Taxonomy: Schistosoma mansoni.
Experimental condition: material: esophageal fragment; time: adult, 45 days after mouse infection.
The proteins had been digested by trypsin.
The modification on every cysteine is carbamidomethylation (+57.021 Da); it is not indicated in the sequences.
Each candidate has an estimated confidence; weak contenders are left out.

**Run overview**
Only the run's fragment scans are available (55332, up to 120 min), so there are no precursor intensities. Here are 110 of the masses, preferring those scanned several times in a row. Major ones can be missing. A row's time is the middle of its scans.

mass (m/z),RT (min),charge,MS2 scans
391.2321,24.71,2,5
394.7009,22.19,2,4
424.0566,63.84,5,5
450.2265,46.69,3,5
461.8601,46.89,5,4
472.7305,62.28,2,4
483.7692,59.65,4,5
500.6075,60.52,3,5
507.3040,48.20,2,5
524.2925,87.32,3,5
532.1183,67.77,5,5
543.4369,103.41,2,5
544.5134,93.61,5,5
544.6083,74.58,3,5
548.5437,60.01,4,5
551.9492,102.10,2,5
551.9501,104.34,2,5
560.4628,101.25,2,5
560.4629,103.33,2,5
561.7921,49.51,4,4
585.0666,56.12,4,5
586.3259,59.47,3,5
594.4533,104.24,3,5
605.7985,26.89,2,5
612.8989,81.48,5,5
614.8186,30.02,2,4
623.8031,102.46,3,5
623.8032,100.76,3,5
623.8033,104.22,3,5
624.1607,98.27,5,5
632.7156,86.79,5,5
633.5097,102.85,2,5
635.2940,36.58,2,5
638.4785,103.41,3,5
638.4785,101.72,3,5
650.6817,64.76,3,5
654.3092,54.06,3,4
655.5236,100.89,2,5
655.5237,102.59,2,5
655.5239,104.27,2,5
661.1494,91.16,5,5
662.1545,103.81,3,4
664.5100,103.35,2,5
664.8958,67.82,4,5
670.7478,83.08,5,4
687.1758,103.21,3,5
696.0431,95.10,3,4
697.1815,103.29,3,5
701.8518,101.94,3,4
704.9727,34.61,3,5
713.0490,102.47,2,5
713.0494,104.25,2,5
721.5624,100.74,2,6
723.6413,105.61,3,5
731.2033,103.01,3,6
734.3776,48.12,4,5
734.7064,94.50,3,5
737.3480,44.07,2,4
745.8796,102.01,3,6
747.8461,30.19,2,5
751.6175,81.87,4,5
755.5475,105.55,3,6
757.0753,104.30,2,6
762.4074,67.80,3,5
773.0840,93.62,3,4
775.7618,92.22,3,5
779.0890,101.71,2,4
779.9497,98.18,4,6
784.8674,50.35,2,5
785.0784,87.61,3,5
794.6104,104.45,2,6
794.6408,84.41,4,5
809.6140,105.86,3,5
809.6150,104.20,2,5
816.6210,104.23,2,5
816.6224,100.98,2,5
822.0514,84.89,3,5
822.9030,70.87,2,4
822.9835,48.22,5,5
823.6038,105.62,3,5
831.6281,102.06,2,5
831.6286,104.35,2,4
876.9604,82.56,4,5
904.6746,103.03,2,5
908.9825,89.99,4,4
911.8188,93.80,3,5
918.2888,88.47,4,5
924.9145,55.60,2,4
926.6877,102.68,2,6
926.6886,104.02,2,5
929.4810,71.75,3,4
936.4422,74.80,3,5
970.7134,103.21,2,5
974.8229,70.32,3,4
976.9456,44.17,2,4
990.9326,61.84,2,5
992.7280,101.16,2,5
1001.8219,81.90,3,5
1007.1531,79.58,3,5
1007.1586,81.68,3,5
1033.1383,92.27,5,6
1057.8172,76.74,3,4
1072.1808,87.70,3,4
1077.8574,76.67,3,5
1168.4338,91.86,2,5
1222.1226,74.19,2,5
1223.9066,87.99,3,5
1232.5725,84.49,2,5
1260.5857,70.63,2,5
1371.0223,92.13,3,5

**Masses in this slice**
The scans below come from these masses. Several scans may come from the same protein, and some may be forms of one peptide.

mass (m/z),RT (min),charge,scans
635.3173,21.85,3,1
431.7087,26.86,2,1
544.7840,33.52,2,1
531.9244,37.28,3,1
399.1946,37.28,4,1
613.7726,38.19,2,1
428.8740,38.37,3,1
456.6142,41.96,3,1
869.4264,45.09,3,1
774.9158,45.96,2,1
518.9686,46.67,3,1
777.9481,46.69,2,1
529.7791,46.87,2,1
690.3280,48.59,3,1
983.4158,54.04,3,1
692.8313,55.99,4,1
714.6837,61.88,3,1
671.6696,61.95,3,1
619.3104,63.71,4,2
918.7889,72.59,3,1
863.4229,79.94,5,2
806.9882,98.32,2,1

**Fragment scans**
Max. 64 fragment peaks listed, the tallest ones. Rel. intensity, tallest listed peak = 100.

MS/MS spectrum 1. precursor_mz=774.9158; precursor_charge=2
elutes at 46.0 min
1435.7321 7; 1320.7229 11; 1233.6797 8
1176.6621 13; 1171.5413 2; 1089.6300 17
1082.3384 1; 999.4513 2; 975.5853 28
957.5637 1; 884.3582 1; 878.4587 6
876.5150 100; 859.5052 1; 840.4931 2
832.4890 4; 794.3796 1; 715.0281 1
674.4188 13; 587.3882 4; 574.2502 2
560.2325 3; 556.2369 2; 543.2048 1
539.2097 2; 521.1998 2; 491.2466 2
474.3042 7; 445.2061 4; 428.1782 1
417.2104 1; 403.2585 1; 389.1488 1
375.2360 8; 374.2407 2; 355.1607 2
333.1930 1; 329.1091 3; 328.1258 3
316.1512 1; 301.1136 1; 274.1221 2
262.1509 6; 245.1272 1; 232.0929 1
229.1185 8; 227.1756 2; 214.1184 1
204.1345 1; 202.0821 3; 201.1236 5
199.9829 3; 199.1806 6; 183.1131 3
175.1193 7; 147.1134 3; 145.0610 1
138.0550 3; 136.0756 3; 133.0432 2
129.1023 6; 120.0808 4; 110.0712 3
Best hit: IDSGSNVTTSLVISR [secure]
Protein: ethanolamine-phosphate cytidylyltransferase (A0A3Q0KQW9)
Peak identities: 145.0610 -> internal SG; 175.1193 -> y(1); 201.1236 -> a(2); 202.0821 -> internal SN; 214.1184 -> internal NV; 229.1185 -> b(2); 232.0929 -> internal SGS; 245.1272 -> y(2)-NH3; 262.1509 -> y(2); 316.1512 -> b(3); 355.1607 -> b(4)-H2O; 375.2360 -> y(3); 474.3042 -> y(4); 556.2369 -> b(6)-H2O; 574.2502 -> b(6); 587.3882 -> y(5); 674.4188 -> y(6); 876.5150 -> y(8); 975.5853 -> y(9); 1089.6300 -> y(10); 1176.6621 -> y(11); 1233.6797 -> y(12); 1320.7229 -> y(13); 1435.7321 -> y(14)

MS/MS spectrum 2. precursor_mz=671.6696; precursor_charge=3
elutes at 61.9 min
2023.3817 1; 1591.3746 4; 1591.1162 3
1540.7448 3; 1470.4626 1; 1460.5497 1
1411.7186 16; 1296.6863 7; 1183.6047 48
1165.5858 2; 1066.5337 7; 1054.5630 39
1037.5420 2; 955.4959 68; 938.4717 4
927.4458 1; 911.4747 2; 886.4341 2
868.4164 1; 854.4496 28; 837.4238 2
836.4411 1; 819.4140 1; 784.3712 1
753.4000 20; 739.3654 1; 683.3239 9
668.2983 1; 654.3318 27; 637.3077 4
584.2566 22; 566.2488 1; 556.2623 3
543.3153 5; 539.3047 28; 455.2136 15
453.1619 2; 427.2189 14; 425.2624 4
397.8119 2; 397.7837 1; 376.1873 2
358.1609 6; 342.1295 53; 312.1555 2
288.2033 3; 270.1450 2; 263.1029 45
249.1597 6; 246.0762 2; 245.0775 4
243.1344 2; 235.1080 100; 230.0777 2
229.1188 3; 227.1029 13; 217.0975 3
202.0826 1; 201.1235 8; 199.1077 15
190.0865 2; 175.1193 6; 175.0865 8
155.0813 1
Best hit: DFLPEDIEVTTVDNHLR [secure]
Protein: Putative heat shock protein (G4V8X9)
Peak identities: 175.1193 -> y(1); 199.1077 -> internal PE-CO; 201.1235 -> internal VT; 202.0826 -> internal DN-CO; 227.1029 -> internal PE; 229.1188 -> internal DI; 230.0777 -> internal DN; 235.1080 -> a(2); 243.1344 -> internal IE; 245.0775 -> internal ED; 263.1029 -> b(2); 288.2033 -> y(2); 342.1295 -> internal PED; 358.1609 -> internal EDI; 376.1873 -> b(3); 425.2624 -> y(3); 455.2136 -> internal LPED; 539.3047 -> y(4); 584.2566 -> internal PEDIE; 637.3077 -> y(5)-NH3; 654.3318 -> y(5); 683.3239 -> internal PEDIEV; 753.4000 -> y(6); 819.4140 -> y(14) 2+; 836.4411 -> y(7)-H2O; 837.4238 -> y(7)-NH3; 854.4496 -> y(7); 938.4717 -> y(8)-NH3; 955.4959 -> y(8); 1037.5420 -> y(9)-NH3; 1054.5630 -> y(9); 1183.6047 -> y(10); 1296.6863 -> y(11); 1411.7186 -> y(12)

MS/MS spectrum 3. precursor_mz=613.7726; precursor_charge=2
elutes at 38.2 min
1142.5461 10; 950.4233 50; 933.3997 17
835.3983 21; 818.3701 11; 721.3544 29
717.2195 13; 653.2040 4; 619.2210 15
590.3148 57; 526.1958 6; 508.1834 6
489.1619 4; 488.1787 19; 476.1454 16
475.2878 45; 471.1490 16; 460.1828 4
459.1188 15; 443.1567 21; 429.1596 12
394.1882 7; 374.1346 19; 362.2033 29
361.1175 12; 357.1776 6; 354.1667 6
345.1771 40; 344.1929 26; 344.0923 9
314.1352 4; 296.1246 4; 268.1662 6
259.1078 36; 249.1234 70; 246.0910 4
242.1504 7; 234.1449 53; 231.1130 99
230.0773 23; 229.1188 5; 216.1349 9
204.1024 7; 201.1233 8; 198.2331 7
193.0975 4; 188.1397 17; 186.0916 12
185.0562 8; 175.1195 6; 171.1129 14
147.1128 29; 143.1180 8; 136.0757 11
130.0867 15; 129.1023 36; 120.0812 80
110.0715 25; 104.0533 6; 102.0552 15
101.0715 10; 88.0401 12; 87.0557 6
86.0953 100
Best hit: EFDNMDIQSK [secure]
Protein: Vacuolar assembly/sorting protein D1D2-like protein (Q15EU1)
Peak identities: 86.0953 -> imm L/I; 87.0557 -> imm N; 88.0401 -> imm D; 101.0715 -> imm Q; 102.0552 -> a(1); 104.0533 -> imm M; 120.0812 -> imm F; 129.1023 -> y(1)-H2O; 130.0867 -> y(1)-NH3; 147.1128 -> y(1); 201.1233 -> internal DI-CO; 216.1349 -> y(2)-H2O; 229.1188 -> internal DI; 230.0773 -> internal DN; 234.1449 -> y(2); 242.1504 -> internal IQ; 246.0910 -> internal NM; 249.1234 -> a(2); 259.1078 -> b(2)-H2O; 344.1929 -> y(3)-H2O; 345.1771 -> y(3)-NH3; 357.1776 -> internal DIQ; 361.1175 -> internal DNM; 362.2033 -> y(3); 374.1346 -> b(3)-H2O; 475.2878 -> y(4); 476.1454 -> internal DNMD; 488.1787 -> b(4)-H2O; 489.1619 -> b(4)-NH3; 508.1834 -> internal FDNM; 590.3148 -> y(5); 619.2210 -> b(5)-H2O; 721.3544 -> y(6); 818.3701 -> y(7)-NH3; 835.3983 -> y(7); 933.3997 -> y(8)-NH3; 950.4233 -> y(8)

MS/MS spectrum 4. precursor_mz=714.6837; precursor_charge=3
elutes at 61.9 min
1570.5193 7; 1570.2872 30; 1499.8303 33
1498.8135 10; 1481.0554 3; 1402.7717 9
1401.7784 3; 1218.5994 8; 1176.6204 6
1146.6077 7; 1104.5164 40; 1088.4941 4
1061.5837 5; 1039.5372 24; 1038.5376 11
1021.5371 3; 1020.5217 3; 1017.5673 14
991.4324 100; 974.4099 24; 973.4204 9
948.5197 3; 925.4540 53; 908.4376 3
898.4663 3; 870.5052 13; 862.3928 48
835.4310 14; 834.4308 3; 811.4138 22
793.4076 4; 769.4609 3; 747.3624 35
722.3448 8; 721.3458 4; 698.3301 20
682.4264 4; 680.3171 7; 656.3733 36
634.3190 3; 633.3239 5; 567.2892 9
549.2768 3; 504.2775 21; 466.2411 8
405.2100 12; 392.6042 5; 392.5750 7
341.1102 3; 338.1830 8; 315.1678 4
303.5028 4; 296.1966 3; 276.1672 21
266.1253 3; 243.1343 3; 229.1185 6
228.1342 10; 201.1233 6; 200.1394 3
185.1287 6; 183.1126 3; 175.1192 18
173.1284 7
Best hit: SLHQTMLNLLEDNEVETR [probable]
Protein: Serine/threonine-protein phosphatase 4 regulatory subunit 4-like (A0A5K4F325)
Peak identities: 173.1284 -> a(2); 175.1192 -> y(1); 183.1126 -> b(2)-H2O; 200.1394 -> internal LN-CO; 201.1233 -> b(2); 228.1342 -> internal LN; 229.1185 -> internal EV; 243.1343 -> internal LE; 266.1253 -> internal HQ; 276.1672 -> y(2); 338.1830 -> b(3); 405.2100 -> y(3); 466.2411 -> b(4); 504.2775 -> y(4); 549.2768 -> b(5)-H2O; 567.2892 -> b(5); 633.3239 -> y(5); 680.3171 -> b(6)-H2O; 698.3301 -> b(6); 747.3624 -> y(6); 793.4076 -> b(7)-H2O; 811.4138 -> b(7); 862.3928 -> y(7); 908.4376 -> b(8)-NH3; 925.4540 -> b(8); 973.4204 -> y(8)-H2O; 974.4099 -> y(8)-NH3; 991.4324 -> y(8); 1020.5217 -> b(9)-H2O; 1038.5376 -> b(9); 1104.5164 -> y(9)
Another precursor seems to contribute: ALVEFTLPPSSLR [z=2] - 185.1287 -> b(2); 656.3733 -> y(6); 769.4609 -> y(7); 870.5052 -> y(8); 1017.5673 -> y(9)

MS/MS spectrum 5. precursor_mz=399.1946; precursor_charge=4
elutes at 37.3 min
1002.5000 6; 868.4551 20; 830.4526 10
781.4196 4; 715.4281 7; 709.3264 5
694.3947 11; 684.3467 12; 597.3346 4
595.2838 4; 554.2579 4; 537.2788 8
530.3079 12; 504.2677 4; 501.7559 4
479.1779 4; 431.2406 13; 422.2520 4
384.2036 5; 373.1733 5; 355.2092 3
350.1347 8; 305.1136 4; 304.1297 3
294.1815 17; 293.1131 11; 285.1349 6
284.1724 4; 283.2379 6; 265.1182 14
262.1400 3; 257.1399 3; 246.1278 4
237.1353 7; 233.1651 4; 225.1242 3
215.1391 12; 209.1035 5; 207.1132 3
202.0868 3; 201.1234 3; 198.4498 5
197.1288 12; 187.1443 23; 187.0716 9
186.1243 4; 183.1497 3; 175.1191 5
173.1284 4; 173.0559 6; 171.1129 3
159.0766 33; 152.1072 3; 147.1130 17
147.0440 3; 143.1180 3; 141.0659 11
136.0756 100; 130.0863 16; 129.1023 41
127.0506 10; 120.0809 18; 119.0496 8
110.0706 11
Best hit: DAYELGDDGKVHFK [secure]
Protein: Putative heat shock protein (G4V8X9)
Peak identities: 110.0706 -> imm H; 120.0809 -> imm F; 129.1023 -> y(1)-H2O; 130.0863 -> y(1)-NH3; 136.0756 -> imm Y; 143.1180 -> internal LG-CO; 147.1130 -> y(1); 159.0766 -> a(2); 171.1129 -> internal LG; 173.0559 -> internal GD; 186.1243 -> internal GK; 187.0716 -> b(2); 237.1353 -> internal VH; 257.1399 -> internal HF-CO; 265.1182 -> internal YE-CO; 285.1349 -> internal HF; 293.1131 -> internal YE; 294.1815 -> y(2); 350.1347 -> b(3); 384.2036 -> internal VHF; 422.2520 -> internal GKVH; 431.2406 -> y(3); 479.1779 -> b(4); 501.7559 -> y(9) 2+; 530.3079 -> y(4); 715.4281 -> y(6); 830.4526 -> y(7); 1002.5000 -> y(9)

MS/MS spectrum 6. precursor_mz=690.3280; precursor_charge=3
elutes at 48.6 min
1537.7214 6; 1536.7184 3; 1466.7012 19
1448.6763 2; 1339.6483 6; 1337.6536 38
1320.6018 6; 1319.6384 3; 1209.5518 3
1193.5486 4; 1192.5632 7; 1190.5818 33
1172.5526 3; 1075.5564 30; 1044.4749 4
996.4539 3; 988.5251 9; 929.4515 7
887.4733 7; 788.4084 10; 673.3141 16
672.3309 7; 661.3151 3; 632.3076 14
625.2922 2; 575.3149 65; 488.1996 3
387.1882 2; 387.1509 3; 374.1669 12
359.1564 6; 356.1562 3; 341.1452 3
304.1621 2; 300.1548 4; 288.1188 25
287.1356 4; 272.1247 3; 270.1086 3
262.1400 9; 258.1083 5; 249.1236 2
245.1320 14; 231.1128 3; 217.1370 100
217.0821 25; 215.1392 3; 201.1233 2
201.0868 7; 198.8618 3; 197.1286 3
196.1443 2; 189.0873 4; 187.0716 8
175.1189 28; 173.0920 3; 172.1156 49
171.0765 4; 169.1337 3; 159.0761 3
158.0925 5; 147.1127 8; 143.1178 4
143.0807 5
Best hit: MITDAAEFDSTVRPCIDK [secure]
Protein: Serine/threonine-protein phosphatase 4 regulatory subunit 4-like (A0A5K4F325)
Peak identities: 143.0807 -> internal AA; 147.1127 -> y(1); 159.0761 -> internal DA-CO; 171.0765 -> internal ST-H2O; 173.0920 -> internal AE-CO; 187.0716 -> internal DA; 189.0873 -> internal ST; 197.1286 -> internal IT-H2O; 201.0868 -> internal AE; 201.1233 -> internal TV; 215.1392 -> internal IT; 217.0821 -> internal TD; 217.1370 -> a(2); 245.1320 -> b(2); 258.1083 -> internal DAA; 262.1400 -> y(2); 270.1086 -> internal TDA-H2O; 272.1247 -> internal AAE; 288.1188 -> internal TDA; 359.1564 -> internal TDAA; 387.1509 -> internal DAAE; 632.3076 -> y(5); 788.4084 -> y(6); 887.4733 -> y(7); 988.5251 -> y(8); 1075.5564 -> y(9); 1190.5818 -> y(10); 1319.6384 -> y(11)-H2O; 1337.6536 -> y(11); 1448.6763 -> y(12)-H2O; 1466.7012 -> y(12); 1537.7214 -> y(13)

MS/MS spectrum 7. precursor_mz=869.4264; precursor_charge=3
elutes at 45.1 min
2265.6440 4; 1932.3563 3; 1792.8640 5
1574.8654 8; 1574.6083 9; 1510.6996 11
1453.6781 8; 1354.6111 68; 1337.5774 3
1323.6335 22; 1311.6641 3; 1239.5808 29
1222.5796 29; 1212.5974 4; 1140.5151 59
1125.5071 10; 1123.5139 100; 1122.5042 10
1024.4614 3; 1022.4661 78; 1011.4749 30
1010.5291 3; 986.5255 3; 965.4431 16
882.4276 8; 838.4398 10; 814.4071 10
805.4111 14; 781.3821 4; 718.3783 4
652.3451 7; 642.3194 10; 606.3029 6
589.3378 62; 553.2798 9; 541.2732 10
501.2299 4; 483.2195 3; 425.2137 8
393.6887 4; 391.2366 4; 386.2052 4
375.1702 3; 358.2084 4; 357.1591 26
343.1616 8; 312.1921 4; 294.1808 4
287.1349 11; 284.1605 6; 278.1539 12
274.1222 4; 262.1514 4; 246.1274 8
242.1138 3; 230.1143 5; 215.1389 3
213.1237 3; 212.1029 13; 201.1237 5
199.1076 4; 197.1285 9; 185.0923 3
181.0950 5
Best hit: ATPNSNKTPVCLTVTGCSEPTIMK [secure]
Protein: Putative heat shock protein (G4V8X9)
Peak identities: 197.1285 -> internal PV; 199.1076 -> internal TP; 201.1237 -> internal TV; 212.1029 -> internal PN; 215.1389 -> internal LT; 246.1274 -> internal CL-CO; 274.1222 -> internal CL; 278.1539 -> y(2); 294.1808 -> internal PTI-H2O; 312.1921 -> internal PTI; 357.1591 -> internal PVC; 375.1702 -> internal CLT; 391.2366 -> y(3); 483.2195 -> y(8) 2+; 541.2732 -> internal PNSNK; 589.3378 -> y(5); 642.3194 -> b(12) 2+; 718.3783 -> y(6); 805.4111 -> y(7); 814.4071 -> b(8); 965.4431 -> y(8); 1010.5291 -> b(10); 1022.4661 -> y(9); 1123.5139 -> y(10); 1222.5796 -> y(11); 1323.6335 -> y(12); 1792.8640 -> y(16)
Another precursor seems to contribute: SAAGVDVEETENLYSR [z=2] - 230.1143 -> b(3); 262.1514 -> y(2); 287.1349 -> b(4); 386.2052 -> b(5); 425.2137 -> y(3); 501.2299 -> b(6); 652.3451 -> y(5); 781.3821 -> y(6); 882.4276 -> y(7); 1011.4749 -> y(8); 1140.5151 -> y(9); 1239.5808 -> y(10); 1354.6111 -> y(11); 1453.6781 -> y(12); 1510.6996 -> y(13)

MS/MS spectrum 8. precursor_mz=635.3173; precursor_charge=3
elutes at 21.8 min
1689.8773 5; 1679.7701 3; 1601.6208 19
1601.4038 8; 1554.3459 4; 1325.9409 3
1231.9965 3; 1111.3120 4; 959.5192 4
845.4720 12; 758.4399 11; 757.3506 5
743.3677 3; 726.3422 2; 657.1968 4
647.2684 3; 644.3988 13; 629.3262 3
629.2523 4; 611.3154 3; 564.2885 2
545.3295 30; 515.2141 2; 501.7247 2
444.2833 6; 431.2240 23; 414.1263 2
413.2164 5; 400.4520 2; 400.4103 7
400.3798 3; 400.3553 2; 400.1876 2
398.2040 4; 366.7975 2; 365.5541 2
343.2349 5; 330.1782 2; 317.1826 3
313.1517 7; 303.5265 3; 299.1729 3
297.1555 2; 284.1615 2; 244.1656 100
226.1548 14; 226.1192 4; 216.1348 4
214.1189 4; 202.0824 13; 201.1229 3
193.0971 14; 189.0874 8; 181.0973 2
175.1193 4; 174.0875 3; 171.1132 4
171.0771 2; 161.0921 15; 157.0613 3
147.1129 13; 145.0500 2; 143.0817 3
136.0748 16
Best hit: TSKNPTNSDNSNVTTVPK [secure]
Protein: Serine/threonine-protein phosphatase 4 regulatory subunit 4-like (A0A5K4F325)
Peak identities: 147.1129 -> y(1); 161.0921 -> a(2); 171.0771 -> b(2)-H2O; 174.0875 -> internal NS-CO; 189.0874 -> b(2); 201.1229 -> internal VT; 202.0824 -> internal NS; 214.1189 -> internal NV; 216.1348 -> internal SK; 226.1548 -> y(2)-H2O; 244.1656 -> y(2); 299.1729 -> b(3)-H2O; 313.1517 -> internal NPT; 317.1826 -> b(3); 330.1782 -> internal SKN; 343.2349 -> y(3); 413.2164 -> b(4)-H2O; 431.2240 -> b(4); 444.2833 -> y(4); 515.2141 -> internal PTNSD; 545.3295 -> y(5); 611.3154 -> b(6)-H2O; 629.2523 -> internal PTNSDN; 629.3262 -> b(6); 644.3988 -> y(6); 726.3422 -> b(7)-NH3; 743.3677 -> b(7); 758.4399 -> y(7); 845.4720 -> y(8); 959.5192 -> y(9)

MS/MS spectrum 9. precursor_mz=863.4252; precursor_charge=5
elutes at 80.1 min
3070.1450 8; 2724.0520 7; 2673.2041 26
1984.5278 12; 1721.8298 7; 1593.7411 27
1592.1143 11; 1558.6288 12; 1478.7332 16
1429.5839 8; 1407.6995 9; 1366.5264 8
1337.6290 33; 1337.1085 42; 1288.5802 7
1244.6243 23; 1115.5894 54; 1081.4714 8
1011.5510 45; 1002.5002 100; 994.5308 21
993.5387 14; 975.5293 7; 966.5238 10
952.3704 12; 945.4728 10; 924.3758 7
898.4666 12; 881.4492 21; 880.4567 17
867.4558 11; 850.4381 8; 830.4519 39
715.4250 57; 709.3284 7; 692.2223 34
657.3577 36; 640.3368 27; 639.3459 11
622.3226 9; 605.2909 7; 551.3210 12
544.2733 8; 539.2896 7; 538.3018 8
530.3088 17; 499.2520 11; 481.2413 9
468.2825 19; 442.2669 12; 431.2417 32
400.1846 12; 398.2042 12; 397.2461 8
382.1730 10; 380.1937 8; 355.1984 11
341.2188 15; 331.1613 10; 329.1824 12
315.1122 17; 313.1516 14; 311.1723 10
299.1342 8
Relative to scan 5, the neutral mass is about 2719.34 Da heavier. The peaks in common include scan 5's y(3), y(4), y(6), y(7) and y(9).
Best hit: INLTNTPGSLITQTSVPCGMMDFLKDAYELGDDGKVHFK [secure]
Protein: Putative heat shock protein (G4V8X9)
Peak identities: 311.1723 -> internal NLT-H2O; 313.1516 -> internal NTP; 315.1122 -> internal PCG; 329.1824 -> internal NLT; 331.1613 -> internal TQT; 341.2188 -> b(3); 355.1984 -> internal PGSL; 431.2417 -> y(3); 442.2669 -> b(4); 468.2825 -> internal PGSLI; 530.3088 -> y(4); 538.3018 -> b(5)-H2O; 539.2896 -> b(5)-NH3; 639.3459 -> b(6)-H2O; 640.3368 -> b(6)-NH3; 657.3577 -> b(6); 692.2223 -> internal PCGMMD; 715.4250 -> y(6); 830.4519 -> y(7); 880.4567 -> b(9)-H2O; 881.4492 -> b(9)-NH3; 898.4666 -> b(9); 945.4728 -> y(8); 993.5387 -> b(10)-H2O; 994.5308 -> b(10)-NH3; 1002.5002 -> y(9); 1011.5510 -> b(10); 1115.5894 -> y(10); 1244.6243 -> y(11); 1288.5802 -> y(22) 2+; 1337.1085 -> y(23) 2+; 1407.6995 -> y(12); 1478.7332 -> y(13); 1593.7411 -> y(14); 1721.8298 -> y(15); 2673.2041 -> y(23)

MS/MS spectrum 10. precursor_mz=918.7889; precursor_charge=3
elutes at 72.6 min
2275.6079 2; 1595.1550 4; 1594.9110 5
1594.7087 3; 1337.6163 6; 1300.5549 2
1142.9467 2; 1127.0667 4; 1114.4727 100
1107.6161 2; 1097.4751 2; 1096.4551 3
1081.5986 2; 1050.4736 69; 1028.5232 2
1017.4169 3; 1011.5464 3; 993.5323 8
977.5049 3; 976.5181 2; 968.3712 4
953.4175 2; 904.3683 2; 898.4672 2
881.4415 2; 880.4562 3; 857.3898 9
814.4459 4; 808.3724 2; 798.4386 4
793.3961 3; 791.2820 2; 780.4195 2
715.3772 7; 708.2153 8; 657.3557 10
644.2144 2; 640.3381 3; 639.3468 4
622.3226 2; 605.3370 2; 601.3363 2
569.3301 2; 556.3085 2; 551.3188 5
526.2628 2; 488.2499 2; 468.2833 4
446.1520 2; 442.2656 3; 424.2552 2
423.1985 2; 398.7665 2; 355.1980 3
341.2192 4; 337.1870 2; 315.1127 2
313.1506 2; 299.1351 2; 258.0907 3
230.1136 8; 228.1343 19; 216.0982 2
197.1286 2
Against scan 9, this peptide measures about 1558.74 Da lighter. Shared peaks include scan 9's b(3), b(4), b(6), b(9) and b(10). Moved by the same mass: scan 9's y(23) to 1114.4727 (y(9) here).
Best hit: INLTNTPGSLITQTSVPCGMM[+15.9949]DFLK [uncertain]; else INLTNTPGSLITQTSVPCGM[+15.9949]MDFLK [outside chance]
Positional isomers that this scan does not fully resolve.
Protein: Putative heat shock protein (G4V8X9)
Peak identities (best match): 197.1286 -> internal VP; 216.0982 -> internal TN; 228.1343 -> b(2); 230.1136 -> internal TQ; 258.0907 -> internal PC; 313.1506 -> internal NTP; 315.1127 -> internal PCG; 341.2192 -> b(3); 355.1980 -> internal PGSL; 424.2552 -> b(4)-H2O; 442.2656 -> b(4); 446.1520 -> internal PCGM; 468.2833 -> internal PGSLI; 556.3085 -> b(5); 569.3301 -> internal PGSLIT; 639.3468 -> b(6)-H2O; 657.3557 -> b(6); 708.2153 -> internal PCGMM[+15.9949]D; 793.3961 -> y(7)-CH4SO; 857.3898 -> y(7); 880.4562 -> b(9)-H2O; 881.4415 -> b(9)-NH3; 898.4672 -> b(9); 953.4175 -> y(8)-CH4SO; 993.5323 -> b(10)-H2O; 1011.5464 -> b(10); 1017.4169 -> y(8); 1050.4736 -> y(9)-CH4SO; 1096.4551 -> y(9)-H2O; 1114.4727 -> y(9); 1337.6163 -> y(12)-CH4SO

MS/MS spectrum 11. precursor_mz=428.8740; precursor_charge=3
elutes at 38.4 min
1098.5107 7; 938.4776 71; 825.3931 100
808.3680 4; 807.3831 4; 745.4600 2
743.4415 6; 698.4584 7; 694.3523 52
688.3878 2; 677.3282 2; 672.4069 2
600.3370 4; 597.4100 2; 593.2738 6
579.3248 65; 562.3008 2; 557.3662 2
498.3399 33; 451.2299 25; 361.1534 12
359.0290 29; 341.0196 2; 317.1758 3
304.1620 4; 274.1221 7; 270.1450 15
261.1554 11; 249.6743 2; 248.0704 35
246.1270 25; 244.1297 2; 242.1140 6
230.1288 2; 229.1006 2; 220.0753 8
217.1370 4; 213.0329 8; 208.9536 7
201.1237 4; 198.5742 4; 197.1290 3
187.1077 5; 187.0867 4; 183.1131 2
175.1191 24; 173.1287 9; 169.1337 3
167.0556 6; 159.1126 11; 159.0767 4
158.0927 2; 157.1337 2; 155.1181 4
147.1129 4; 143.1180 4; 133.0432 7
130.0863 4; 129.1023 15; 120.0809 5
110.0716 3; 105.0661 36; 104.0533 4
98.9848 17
Best hit: VSCLMDKFER [secure]
Protein: Vacuolar assembly/sorting protein D1D2-like protein (Q15EU1)
Peak identities: 104.0533 -> imm M; 120.0809 -> imm F; 133.0432 -> imm C(cam); 158.0927 -> y(1)-NH3; 159.1126 -> a(2); 175.1191 -> y(1); 187.1077 -> b(2); 220.0753 -> internal SC-CO; 244.1297 -> internal DK; 246.1270 -> internal CL-CO; 248.0704 -> internal SC; 274.1221 -> internal CL; 304.1620 -> y(2); 361.1534 -> internal SCL; 451.2299 -> y(3); 562.3008 -> y(4)-NH3; 579.3248 -> y(4); 593.2738 -> y(9) 2+; 677.3282 -> y(5)-NH3; 694.3523 -> y(5); 807.3831 -> y(6)-H2O; 808.3680 -> y(6)-NH3; 825.3931 -> y(6); 938.4776 -> y(7); 1098.5107 -> y(8)

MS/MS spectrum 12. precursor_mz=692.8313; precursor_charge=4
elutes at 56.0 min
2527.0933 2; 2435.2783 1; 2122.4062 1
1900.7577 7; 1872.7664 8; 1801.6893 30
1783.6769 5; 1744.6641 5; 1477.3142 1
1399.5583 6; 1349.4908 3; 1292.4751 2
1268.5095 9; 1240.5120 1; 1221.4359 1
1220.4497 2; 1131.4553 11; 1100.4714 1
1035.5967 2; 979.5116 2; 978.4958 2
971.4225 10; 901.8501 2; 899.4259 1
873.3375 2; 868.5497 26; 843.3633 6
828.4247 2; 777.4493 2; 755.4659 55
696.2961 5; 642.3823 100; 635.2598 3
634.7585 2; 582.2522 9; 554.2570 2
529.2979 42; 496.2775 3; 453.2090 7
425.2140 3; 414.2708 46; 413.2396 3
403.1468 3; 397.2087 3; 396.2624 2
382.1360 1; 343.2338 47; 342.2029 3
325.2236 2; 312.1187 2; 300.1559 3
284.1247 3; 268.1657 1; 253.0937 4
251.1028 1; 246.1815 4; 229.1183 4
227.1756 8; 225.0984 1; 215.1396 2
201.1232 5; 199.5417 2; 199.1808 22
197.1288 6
Best hit: SIDHENFQCHMTEDGVLILDAPVK [secure]
Protein: Putative heat shock protein (G4V8X9)
Peak identities: 197.1288 -> internal PV; 199.1808 -> internal LI-CO; 201.1232 -> b(2); 225.0984 -> internal DH-CO; 227.1756 -> internal LI; 229.1183 -> internal ID; 246.1815 -> y(2); 253.0937 -> internal DH; 268.1657 -> internal APV; 284.1247 -> internal DAP; 300.1559 -> internal LDA; 325.2236 -> y(3)-H2O; 342.2029 -> internal ILD; 343.2338 -> y(3); 382.1360 -> internal DHE; 396.2624 -> y(4)-H2O; 397.2087 -> internal LDAP; 403.1468 -> internal TEDG; 413.2396 -> internal ILDA; 414.2708 -> y(4); 425.2140 -> a(4); 453.2090 -> b(4); 529.2979 -> y(5); 554.2570 -> a(5); 582.2522 -> b(5); 634.7585 -> b(10) 2+; 642.3823 -> y(6); 696.2961 -> b(6); 755.4659 -> y(7); 843.3633 -> b(7); 868.5497 -> y(8); 971.4225 -> b(8); 1131.4553 -> b(9); 1240.5120 -> a(10); 1268.5095 -> b(10); 1399.5583 -> b(11); 1744.6641 -> b(14); 1783.6769 -> b(15)-H2O; 1801.6893 -> b(15); 1872.7664 -> a(16); 1900.7577 -> b(16)

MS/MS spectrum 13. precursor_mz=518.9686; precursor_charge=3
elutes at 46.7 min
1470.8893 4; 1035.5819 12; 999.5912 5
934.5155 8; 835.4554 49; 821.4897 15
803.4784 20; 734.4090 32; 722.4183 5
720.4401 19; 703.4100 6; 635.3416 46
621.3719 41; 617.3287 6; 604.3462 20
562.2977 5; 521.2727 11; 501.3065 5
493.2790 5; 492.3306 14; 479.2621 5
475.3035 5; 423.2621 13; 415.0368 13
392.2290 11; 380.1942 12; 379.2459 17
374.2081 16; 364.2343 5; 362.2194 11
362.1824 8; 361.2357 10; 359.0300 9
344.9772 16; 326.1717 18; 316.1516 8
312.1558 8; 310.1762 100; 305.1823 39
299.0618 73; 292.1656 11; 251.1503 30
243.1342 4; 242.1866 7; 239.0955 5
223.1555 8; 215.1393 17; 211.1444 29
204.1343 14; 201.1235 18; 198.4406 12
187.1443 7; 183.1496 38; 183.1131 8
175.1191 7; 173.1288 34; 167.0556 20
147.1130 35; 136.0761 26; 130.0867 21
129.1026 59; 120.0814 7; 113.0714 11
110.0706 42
Best hit: KLHLEVTVDPIYK [secure]
Protein: Putative heat shock protein (G4V8X9)
Peak identities: 110.0706 -> imm H; 129.1026 -> y(1)-H2O; 130.0867 -> y(1)-NH3; 136.0761 -> imm Y; 147.1130 -> y(1); 173.1288 -> internal VT-CO; 183.1131 -> internal VT-H2O; 183.1496 -> internal PI-CO; 201.1235 -> internal VT; 211.1444 -> internal PI; 215.1393 -> internal LE-CO; 223.1555 -> internal LH-CO; 242.1866 -> b(2); 243.1342 -> internal LE; 251.1503 -> internal LH; 292.1656 -> y(2)-H2O; 310.1762 -> y(2); 312.1558 -> internal VDP; 316.1516 -> internal TVD; 326.1717 -> internal DPI; 361.2357 -> b(3)-H2O; 362.1824 -> internal HLE-H2O; 362.2194 -> b(3)-NH3; 364.2343 -> internal LHL; 374.2081 -> internal PIY; 379.2459 -> b(3); 380.1942 -> internal HLE; 423.2621 -> y(3); 475.3035 -> b(4)-NH3; 479.2621 -> internal HLEV; 492.3306 -> b(4); 493.2790 -> internal LHLE; 604.3462 -> b(5)-NH3; 617.3287 -> y(5)-H2O; 621.3719 -> b(5); 635.3416 -> y(5); 703.4100 -> b(6)-NH3; 720.4401 -> b(6); 734.4090 -> y(6); 803.4784 -> b(7)-H2O; 821.4897 -> b(7); 835.4554 -> y(7); 1035.5819 -> b(9)

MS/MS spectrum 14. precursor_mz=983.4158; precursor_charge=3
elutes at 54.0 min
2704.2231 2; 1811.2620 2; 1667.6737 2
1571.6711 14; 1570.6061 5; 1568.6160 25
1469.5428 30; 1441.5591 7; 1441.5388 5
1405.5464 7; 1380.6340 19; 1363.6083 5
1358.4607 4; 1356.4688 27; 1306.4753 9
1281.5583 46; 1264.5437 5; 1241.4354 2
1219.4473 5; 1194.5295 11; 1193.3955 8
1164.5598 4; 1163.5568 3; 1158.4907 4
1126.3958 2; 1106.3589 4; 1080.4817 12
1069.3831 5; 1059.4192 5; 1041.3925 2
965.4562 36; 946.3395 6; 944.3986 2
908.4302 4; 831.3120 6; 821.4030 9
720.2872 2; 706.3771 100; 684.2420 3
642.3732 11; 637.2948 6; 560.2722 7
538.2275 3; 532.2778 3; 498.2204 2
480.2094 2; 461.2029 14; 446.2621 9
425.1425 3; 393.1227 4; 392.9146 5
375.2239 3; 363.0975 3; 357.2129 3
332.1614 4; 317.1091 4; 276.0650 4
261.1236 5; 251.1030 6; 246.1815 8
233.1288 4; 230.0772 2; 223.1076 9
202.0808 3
Best hit: YSCDFCVHGDDLVVSNDGSDPYAEVK [secure]
Protein: ethanolamine-phosphate cytidylyltransferase (A0A3Q0KQW9)
Peak identities: 202.0808 -> internal SN; 223.1076 -> a(2); 230.0772 -> internal ND; 233.1288 -> internal PY-CO; 246.1815 -> y(2); 251.1030 -> b(2); 261.1236 -> internal PY; 276.0650 -> internal CD; 317.1091 -> internal SND; 332.1614 -> internal PYA; 357.2129 -> y(3)-H2O; 363.0975 -> internal SCD; 375.2239 -> y(3); 393.1227 -> b(3)-H2O; 425.1425 -> internal HGDD; 446.2621 -> y(4); 461.2029 -> internal PYAE; 560.2722 -> internal PYAEV; 706.3771 -> y(6); 821.4030 -> y(7); 908.4302 -> y(8); 965.4562 -> y(9); 1041.3925 -> a(8); 1069.3831 -> b(8); 1080.4817 -> y(10); 1126.3958 -> b(9); 1194.5295 -> y(11); 1241.4354 -> b(10); 1264.5437 -> y(12)-NH3; 1281.5583 -> y(12); 1356.4688 -> b(11); 1363.6083 -> y(13)-NH3; 1380.6340 -> y(13); 1441.5591 -> a(12); 1469.5428 -> b(12); 1568.6160 -> b(13); 1667.6737 -> b(14)

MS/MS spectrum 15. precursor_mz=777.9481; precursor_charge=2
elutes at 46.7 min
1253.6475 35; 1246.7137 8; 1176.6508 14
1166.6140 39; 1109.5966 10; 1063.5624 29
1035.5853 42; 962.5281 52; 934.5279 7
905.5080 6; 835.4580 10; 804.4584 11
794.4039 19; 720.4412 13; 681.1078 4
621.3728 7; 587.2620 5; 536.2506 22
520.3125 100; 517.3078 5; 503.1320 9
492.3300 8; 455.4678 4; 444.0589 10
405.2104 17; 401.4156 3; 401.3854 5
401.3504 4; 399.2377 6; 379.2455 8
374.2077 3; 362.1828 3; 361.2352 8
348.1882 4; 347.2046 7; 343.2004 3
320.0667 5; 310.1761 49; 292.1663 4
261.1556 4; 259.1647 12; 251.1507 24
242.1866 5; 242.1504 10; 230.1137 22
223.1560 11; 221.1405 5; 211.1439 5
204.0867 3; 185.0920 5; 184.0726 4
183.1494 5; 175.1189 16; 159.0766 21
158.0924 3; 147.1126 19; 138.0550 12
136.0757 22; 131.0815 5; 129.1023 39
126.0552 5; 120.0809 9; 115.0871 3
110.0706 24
The same neutral mass as scan 13, in a different charge state and at about the same time. Shared peaks include scan 13's b(3), b(4), b(5), b(6), b(9), y(1), y(2) and y(7).
Best hit: KLHLEVTVDPIYK [secure]
Protein: Putative heat shock protein (G4V8X9)
Peak identities: 110.0706 -> imm H; 129.1023 -> y(1)-H2O; 136.0757 -> imm Y; 147.1126 -> y(1); 183.1494 -> internal PI-CO; 211.1439 -> internal PI; 223.1560 -> internal LH-CO; 242.1866 -> b(2); 251.1507 -> internal LH; 292.1663 -> y(2)-H2O; 310.1761 -> y(2); 361.2352 -> b(3)-H2O; 374.2077 -> internal PIY; 379.2455 -> b(3); 492.3300 -> b(4); 520.3125 -> y(4); 621.3728 -> b(5); 720.4412 -> b(6); 804.4584 -> b(7)-NH3; 835.4580 -> y(7); 934.5279 -> y(8); 1035.5853 -> b(9); 1063.5624 -> y(9); 1176.6508 -> y(10)

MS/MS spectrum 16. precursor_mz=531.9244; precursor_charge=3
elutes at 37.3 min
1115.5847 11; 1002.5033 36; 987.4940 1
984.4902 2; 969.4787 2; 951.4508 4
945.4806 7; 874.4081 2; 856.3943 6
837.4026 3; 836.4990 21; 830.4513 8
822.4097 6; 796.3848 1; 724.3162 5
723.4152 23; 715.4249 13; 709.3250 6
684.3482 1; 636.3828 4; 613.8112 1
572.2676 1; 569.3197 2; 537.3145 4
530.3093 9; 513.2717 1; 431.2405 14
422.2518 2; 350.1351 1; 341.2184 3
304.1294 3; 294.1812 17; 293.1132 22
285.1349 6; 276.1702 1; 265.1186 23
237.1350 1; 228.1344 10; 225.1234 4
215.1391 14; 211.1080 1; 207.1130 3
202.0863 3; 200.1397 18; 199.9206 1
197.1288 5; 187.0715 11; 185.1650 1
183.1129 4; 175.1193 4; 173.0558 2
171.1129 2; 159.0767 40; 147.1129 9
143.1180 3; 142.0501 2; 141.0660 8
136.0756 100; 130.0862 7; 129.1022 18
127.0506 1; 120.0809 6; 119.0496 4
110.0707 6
Same neutral mass as scan 5, in a different charge state and at about the same time. Recurring here: scan 5's b(3), y(1), y(2), y(3), y(4), y(6), y(7) and y(9).
Best hit: DAYELGDDGKVHFK [secure]
Protein: Putative heat shock protein (G4V8X9)
Peak identities: 110.0707 -> imm H; 120.0809 -> imm F; 129.1022 -> y(1)-H2O; 130.0862 -> y(1)-NH3; 136.0756 -> imm Y; 143.1180 -> internal LG-CO; 147.1129 -> y(1); 159.0767 -> a(2); 171.1129 -> internal LG; 173.0558 -> internal GD; 187.0715 -> b(2); 237.1350 -> internal VH; 265.1186 -> internal YE-CO; 276.1702 -> y(2)-H2O; 285.1349 -> internal HF; 293.1132 -> internal YE; 294.1812 -> y(2); 350.1351 -> b(3); 422.2518 -> internal GKVH; 431.2405 -> y(3); 530.3093 -> y(4); 613.8112 -> y(11)-H2O 2+; 715.4249 -> y(6); 830.4513 -> y(7); 945.4806 -> y(8); 984.4902 -> y(9)-H2O; 1002.5033 -> y(9); 1115.5847 -> y(10)

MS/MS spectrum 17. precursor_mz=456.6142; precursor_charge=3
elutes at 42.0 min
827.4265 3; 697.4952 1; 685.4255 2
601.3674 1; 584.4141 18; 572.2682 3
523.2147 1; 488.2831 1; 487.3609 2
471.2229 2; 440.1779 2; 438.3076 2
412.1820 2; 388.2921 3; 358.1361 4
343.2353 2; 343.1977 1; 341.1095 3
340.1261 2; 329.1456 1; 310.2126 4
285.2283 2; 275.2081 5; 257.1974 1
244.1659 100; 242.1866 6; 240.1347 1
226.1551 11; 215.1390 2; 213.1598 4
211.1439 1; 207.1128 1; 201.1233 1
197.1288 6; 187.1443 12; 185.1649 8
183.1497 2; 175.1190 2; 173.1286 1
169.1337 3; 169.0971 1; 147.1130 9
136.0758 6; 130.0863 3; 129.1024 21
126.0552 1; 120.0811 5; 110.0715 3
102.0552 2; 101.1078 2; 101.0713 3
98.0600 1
Best hit: TIQNDVIPVLKK [secure]
Protein: Serine/threonine-protein phosphatase 4 regulatory subunit 4-like (A0A5K4F325)
Peak identities: 101.0713 -> imm Q; 101.1078 -> imm K; 129.1024 -> y(1)-H2O; 130.0863 -> y(1)-NH3; 147.1130 -> y(1); 187.1443 -> a(2); 197.1288 -> b(2)-H2O; 215.1390 -> b(2); 257.1974 -> y(2)-H2O; 275.2081 -> y(2); 310.2126 -> internal VIP; 329.1456 -> internal NDV; 343.1977 -> b(3); 358.1361 -> internal QND; 388.2921 -> y(3); 438.3076 -> internal PVLK; 471.2229 -> internal IQND; 487.3609 -> y(4); 572.2682 -> b(5); 584.4141 -> y(5); 697.4952 -> y(6)

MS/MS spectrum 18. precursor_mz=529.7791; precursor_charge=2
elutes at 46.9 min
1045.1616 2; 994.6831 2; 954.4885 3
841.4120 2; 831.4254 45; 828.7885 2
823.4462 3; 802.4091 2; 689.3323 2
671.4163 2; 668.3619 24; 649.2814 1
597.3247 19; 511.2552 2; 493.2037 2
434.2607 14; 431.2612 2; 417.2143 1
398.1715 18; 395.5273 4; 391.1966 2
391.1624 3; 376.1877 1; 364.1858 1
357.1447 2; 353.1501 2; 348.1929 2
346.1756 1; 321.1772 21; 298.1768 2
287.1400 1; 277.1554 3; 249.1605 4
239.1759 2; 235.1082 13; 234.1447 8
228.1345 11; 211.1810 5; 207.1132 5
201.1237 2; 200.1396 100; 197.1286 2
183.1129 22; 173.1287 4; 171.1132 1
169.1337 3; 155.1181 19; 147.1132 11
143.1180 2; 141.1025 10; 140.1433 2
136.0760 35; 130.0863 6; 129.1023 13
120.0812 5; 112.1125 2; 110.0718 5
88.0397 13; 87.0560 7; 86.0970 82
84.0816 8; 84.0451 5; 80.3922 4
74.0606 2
Best hit: NIYAYLSSK [secure]
Protein: Serine/threonine-protein phosphatase 4 regulatory subunit 4-like (A0A5K4F325)
Peak identities: 84.0816 -> imm K-NH3; 86.0970 -> imm L/I; 87.0560 -> a(1); 129.1023 -> y(1)-H2O; 130.0863 -> y(1)-NH3; 136.0760 -> imm Y; 147.1132 -> y(1); 173.1287 -> internal LS-CO; 183.1129 -> internal LS-H2O; 200.1396 -> a(2); 201.1237 -> internal LS; 207.1132 -> internal YA-CO; 228.1345 -> b(2); 234.1447 -> y(2); 235.1082 -> internal YA; 249.1605 -> internal IY-CO; 277.1554 -> internal IY; 321.1772 -> y(3); 346.1756 -> internal YLS-H2O; 348.1929 -> internal IYA; 364.1858 -> internal YLS; 391.1966 -> b(3); 398.1715 -> internal YAY; 434.2607 -> y(4); 511.2552 -> internal IYAY; 597.3247 -> y(5); 668.3619 -> y(6); 831.4254 -> y(7)

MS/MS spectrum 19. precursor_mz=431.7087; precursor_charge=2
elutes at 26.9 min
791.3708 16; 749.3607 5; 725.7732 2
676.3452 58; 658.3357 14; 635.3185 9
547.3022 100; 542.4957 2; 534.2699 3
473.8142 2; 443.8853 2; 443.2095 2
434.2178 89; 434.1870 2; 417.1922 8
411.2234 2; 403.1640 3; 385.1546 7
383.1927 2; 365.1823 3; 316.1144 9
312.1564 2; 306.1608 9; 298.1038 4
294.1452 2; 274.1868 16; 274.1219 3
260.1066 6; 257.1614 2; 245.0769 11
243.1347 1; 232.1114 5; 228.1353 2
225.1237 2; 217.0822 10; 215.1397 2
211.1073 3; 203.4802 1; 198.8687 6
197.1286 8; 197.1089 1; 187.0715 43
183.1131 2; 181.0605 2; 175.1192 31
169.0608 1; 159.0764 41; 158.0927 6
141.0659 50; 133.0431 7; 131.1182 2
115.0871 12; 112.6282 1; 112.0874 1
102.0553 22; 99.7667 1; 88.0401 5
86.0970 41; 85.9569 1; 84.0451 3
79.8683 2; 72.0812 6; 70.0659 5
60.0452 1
Best hit: ADELCVR [secure]
Protein: Putative heat shock protein (G4V8X9)
Peak identities: 72.0812 -> imm V; 84.0451 -> imm E-H2O; 86.0970 -> imm L/I; 88.0401 -> imm D; 102.0553 -> imm E; 112.0874 -> imm R-NH3; 133.0431 -> imm C(cam); 158.0927 -> y(1)-NH3; 159.0764 -> a(2); 169.0608 -> b(2)-H2O; 175.1192 -> y(1); 187.0715 -> b(2); 215.1397 -> internal EL-CO; 217.0822 -> internal DE-CO; 225.1237 -> internal EL-H2O; 232.1114 -> internal CV-CO; 243.1347 -> internal EL; 245.0769 -> internal DE; 257.1614 -> y(2)-NH3; 260.1066 -> internal CV; 274.1219 -> internal LC; 274.1868 -> y(2); 298.1038 -> b(3)-H2O; 316.1144 -> b(3); 385.1546 -> internal ELC-H2O; 403.1640 -> internal ELC; 417.1922 -> y(3)-NH3; 434.2178 -> y(3); 547.3022 -> y(4); 658.3357 -> y(5)-H2O; 676.3452 -> y(5); 791.3708 -> y(6)

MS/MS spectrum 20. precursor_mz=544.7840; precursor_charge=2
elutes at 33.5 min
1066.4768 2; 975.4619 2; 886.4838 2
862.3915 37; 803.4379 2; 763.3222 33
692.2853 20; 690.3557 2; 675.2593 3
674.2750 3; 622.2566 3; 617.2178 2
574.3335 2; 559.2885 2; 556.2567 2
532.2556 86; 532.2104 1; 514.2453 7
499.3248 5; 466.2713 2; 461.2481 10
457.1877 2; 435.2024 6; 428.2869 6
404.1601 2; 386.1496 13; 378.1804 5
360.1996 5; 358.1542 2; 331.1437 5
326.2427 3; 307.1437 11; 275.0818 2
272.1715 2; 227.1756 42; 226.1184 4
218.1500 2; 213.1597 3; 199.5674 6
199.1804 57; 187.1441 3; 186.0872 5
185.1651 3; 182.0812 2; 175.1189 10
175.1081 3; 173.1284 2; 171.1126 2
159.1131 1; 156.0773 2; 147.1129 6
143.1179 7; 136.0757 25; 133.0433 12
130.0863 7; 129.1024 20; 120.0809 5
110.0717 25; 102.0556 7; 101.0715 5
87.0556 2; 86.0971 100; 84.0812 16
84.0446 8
Best hit: LLVACPGACK [secure]
Protein: Serine/threonine-protein phosphatase 4 regulatory subunit 4-like (A0A5K4F325)
Peak identities: 84.0812 -> imm K-NH3; 86.0971 -> imm L/I; 129.1024 -> y(1)-H2O; 130.0863 -> y(1)-NH3; 133.0433 -> imm C(cam); 143.1179 -> internal VA-CO; 147.1129 -> y(1); 171.1126 -> internal VA; 185.1651 -> internal LV-CO; 199.1804 -> a(2); 213.1597 -> internal LV; 226.1184 -> internal PGA; 227.1756 -> b(2); 307.1437 -> y(2); 326.2427 -> b(3); 331.1437 -> internal VAC; 378.1804 -> y(3); 386.1496 -> internal ACPG; 435.2024 -> y(4); 532.2556 -> y(5); 675.2593 -> y(6)-NH3; 692.2853 -> y(6); 763.3222 -> y(7); 862.3915 -> y(8)

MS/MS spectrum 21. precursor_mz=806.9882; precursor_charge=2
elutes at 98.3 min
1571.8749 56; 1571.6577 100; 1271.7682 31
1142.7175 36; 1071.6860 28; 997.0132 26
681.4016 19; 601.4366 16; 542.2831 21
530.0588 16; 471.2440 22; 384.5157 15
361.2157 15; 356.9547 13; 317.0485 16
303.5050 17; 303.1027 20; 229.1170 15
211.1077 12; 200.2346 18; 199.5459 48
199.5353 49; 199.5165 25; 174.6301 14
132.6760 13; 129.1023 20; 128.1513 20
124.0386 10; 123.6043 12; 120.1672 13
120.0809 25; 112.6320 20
Best hit: [+42.0106]-SVLEAVLQTLKTLR [probable]
Protein: Serine/threonine-protein phosphatase 4 regulatory subunit 4-like (A0A5K4F325)
Peak identities: 211.1077 -> b(2)-H2O; 229.1170 -> b(2); 471.2440 -> b(4); 542.2831 -> b(5); 1071.6860 -> y(9); 1142.7175 -> y(10); 1271.7682 -> y(11)

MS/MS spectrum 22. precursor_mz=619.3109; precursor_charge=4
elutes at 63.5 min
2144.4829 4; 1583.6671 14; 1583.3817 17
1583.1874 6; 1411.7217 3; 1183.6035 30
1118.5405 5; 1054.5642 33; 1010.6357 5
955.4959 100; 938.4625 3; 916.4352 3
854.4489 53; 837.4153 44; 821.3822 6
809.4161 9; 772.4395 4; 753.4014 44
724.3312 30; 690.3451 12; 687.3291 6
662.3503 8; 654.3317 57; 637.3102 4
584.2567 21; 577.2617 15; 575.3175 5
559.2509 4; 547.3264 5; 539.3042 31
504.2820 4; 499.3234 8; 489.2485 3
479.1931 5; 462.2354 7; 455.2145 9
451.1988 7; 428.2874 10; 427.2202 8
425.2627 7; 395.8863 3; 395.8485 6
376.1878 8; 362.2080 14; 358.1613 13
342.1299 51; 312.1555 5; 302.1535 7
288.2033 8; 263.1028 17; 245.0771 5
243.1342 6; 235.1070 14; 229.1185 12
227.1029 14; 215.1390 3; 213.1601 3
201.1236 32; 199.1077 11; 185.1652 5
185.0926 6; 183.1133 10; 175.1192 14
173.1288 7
Compared with scan 2, the neutral mass is about 461.23 Da heavier. Recurring here: that scan's y(4), y(5), y(6), y(7), y(8), y(9), y(10) and y(12). Moved by the same mass: scan 2's b(2) to 724.3312 (b(6) here), b(3) to 837.4153 (b(7) here).
Best hit: FDAKDFLPEDIEVTTVDNHLR [secure]
Protein: Putative heat shock protein (G4V8X9)
Peak identities: 173.1288 -> internal VT-CO; 175.1192 -> y(1); 183.1133 -> internal VT-H2O; 199.1077 -> internal PE-CO; 201.1236 -> internal VT; 215.1390 -> internal IE-CO; 227.1029 -> internal PE; 229.1185 -> internal DI; 235.1070 -> a(2); 243.1342 -> internal IE; 245.0771 -> internal ED; 263.1028 -> b(2); 288.2033 -> y(2); 342.1299 -> internal PED; 358.1613 -> internal EDI; 376.1878 -> internal DFL; 425.2627 -> y(3); 455.2145 -> internal LPED; 462.2354 -> b(4); 504.2820 -> internal KDFL; 539.3042 -> y(4); 559.2509 -> b(5)-H2O; 577.2617 -> b(5); 584.2567 -> internal PEDIE; 637.3102 -> y(5)-NH3; 654.3317 -> y(5); 724.3312 -> b(6); 753.4014 -> y(6); 809.4161 -> a(7); 837.4153 -> b(7); 854.4489 -> y(7); 938.4625 -> y(8)-NH3; 955.4959 -> y(8); 1054.5642 -> y(9); 1183.6035 -> y(10); 1411.7217 -> y(12)

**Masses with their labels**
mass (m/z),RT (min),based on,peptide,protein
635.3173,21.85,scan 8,TSKNPTNSDNSNVTTVPK,Serine/threonine-protein phosphatase 4 regulatory subunit 4-like (A0A5K4F325)
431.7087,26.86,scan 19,ADELCVR,Putative heat shock protein (G4V8X9)
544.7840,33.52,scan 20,LLVACPGACK,Serine/threonine-protein phosphatase 4 regulatory subunit 4-like (A0A5K4F325)
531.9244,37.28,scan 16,DAYELGDDGKVHFK,Putative heat shock protein (G4V8X9)
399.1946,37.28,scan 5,DAYELGDDGKVHFK,Putative heat shock protein (G4V8X9)
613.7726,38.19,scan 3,EFDNMDIQSK,Vacuolar assembly/sorting protein D1D2-like protein (Q15EU1)
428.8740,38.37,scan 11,VSCLMDKFER,Vacuolar assembly/sorting protein D1D2-like protein (Q15EU1)
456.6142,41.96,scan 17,TIQNDVIPVLKK,Serine/threonine-protein phosphatase 4 regulatory subunit 4-like (A0A5K4F325)
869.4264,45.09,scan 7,ATPNSNKTPVCLTVTGCSEPTIMK,Putative heat shock protein (G4V8X9)
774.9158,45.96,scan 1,IDSGSNVTTSLVISR,ethanolamine-phosphate cytidylyltransferase (A0A3Q0KQW9)
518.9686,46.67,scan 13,KLHLEVTVDPIYK,Putative heat shock protein (G4V8X9)
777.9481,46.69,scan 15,KLHLEVTVDPIYK,Putative heat shock protein (G4V8X9)
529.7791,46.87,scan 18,NIYAYLSSK,Serine/threonine-protein phosphatase 4 regulatory subunit 4-like (A0A5K4F325)
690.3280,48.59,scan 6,MITDAAEFDSTVRPCIDK,Serine/threonine-protein phosphatase 4 regulatory subunit 4-like (A0A5K4F325)
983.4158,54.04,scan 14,YSCDFCVHGDDLVVSNDGSDPYAEVK,ethanolamine-phosphate cytidylyltransferase (A0A3Q0KQW9)
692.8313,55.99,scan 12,SIDHENFQCHMTEDGVLILDAPVK,Putative heat shock protein (G4V8X9)
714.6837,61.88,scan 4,SLHQTMLNLLEDNEVETR,Serine/threonine-protein phosphatase 4 regulatory subunit 4-like (A0A5K4F325)
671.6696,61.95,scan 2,DFLPEDIEVTTVDNHLR,Putative heat shock protein (G4V8X9)
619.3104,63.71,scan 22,FDAKDFLPEDIEVTTVDNHLR,Putative heat shock protein (G4V8X9)
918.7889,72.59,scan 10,INLTNTPGSLITQTSVPCGMM[+15.9949]DFLK (site uncertain),Putative heat shock protein (G4V8X9)
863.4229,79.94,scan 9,INLTNTPGSLITQTSVPCGMMDFLKDAYELGDDGKVHFK,Putative heat shock protein (G4V8X9)
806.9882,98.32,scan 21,[+42.0106]-SVLEAVLQTLKTLR,Serine/threonine-protein phosphatase 4 regulatory subunit 4-like (A0A5K4F325)

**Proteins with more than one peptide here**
- Scans 1 and 14: 2 peptides of ethanolamine-phosphate cytidylyltransferase (A0A3Q0KQW9). These scans cover residues 94-119 and 368-382 of its 412 residues.
- Scans 2, 5, 7, 9, 10, 12, 13, 15, 16, 19 and 22: 9 peptides of Putative heat shock protein (G4V8X9). These scans cover residues 221-259, 262-282, 309-332, 359-382 and 389-408 of its 467 residues.
- Scans 3 and 11: 2 peptides of Vacuolar assembly/sorting protein D1D2-like protein (Q15EU1). These scans cover residues 108-127 of its 196 residues.
- Scans 4, 6, 8, 17, 18, 20 and 21: 7 peptides of Serine/threonine-protein phosphatase 4 regulatory subunit 4-like (A0A5K4F325). These scans cover residues 2-15, 252-269, 302-319, 485-494, 637-663 and 714-725 of its 749 residues.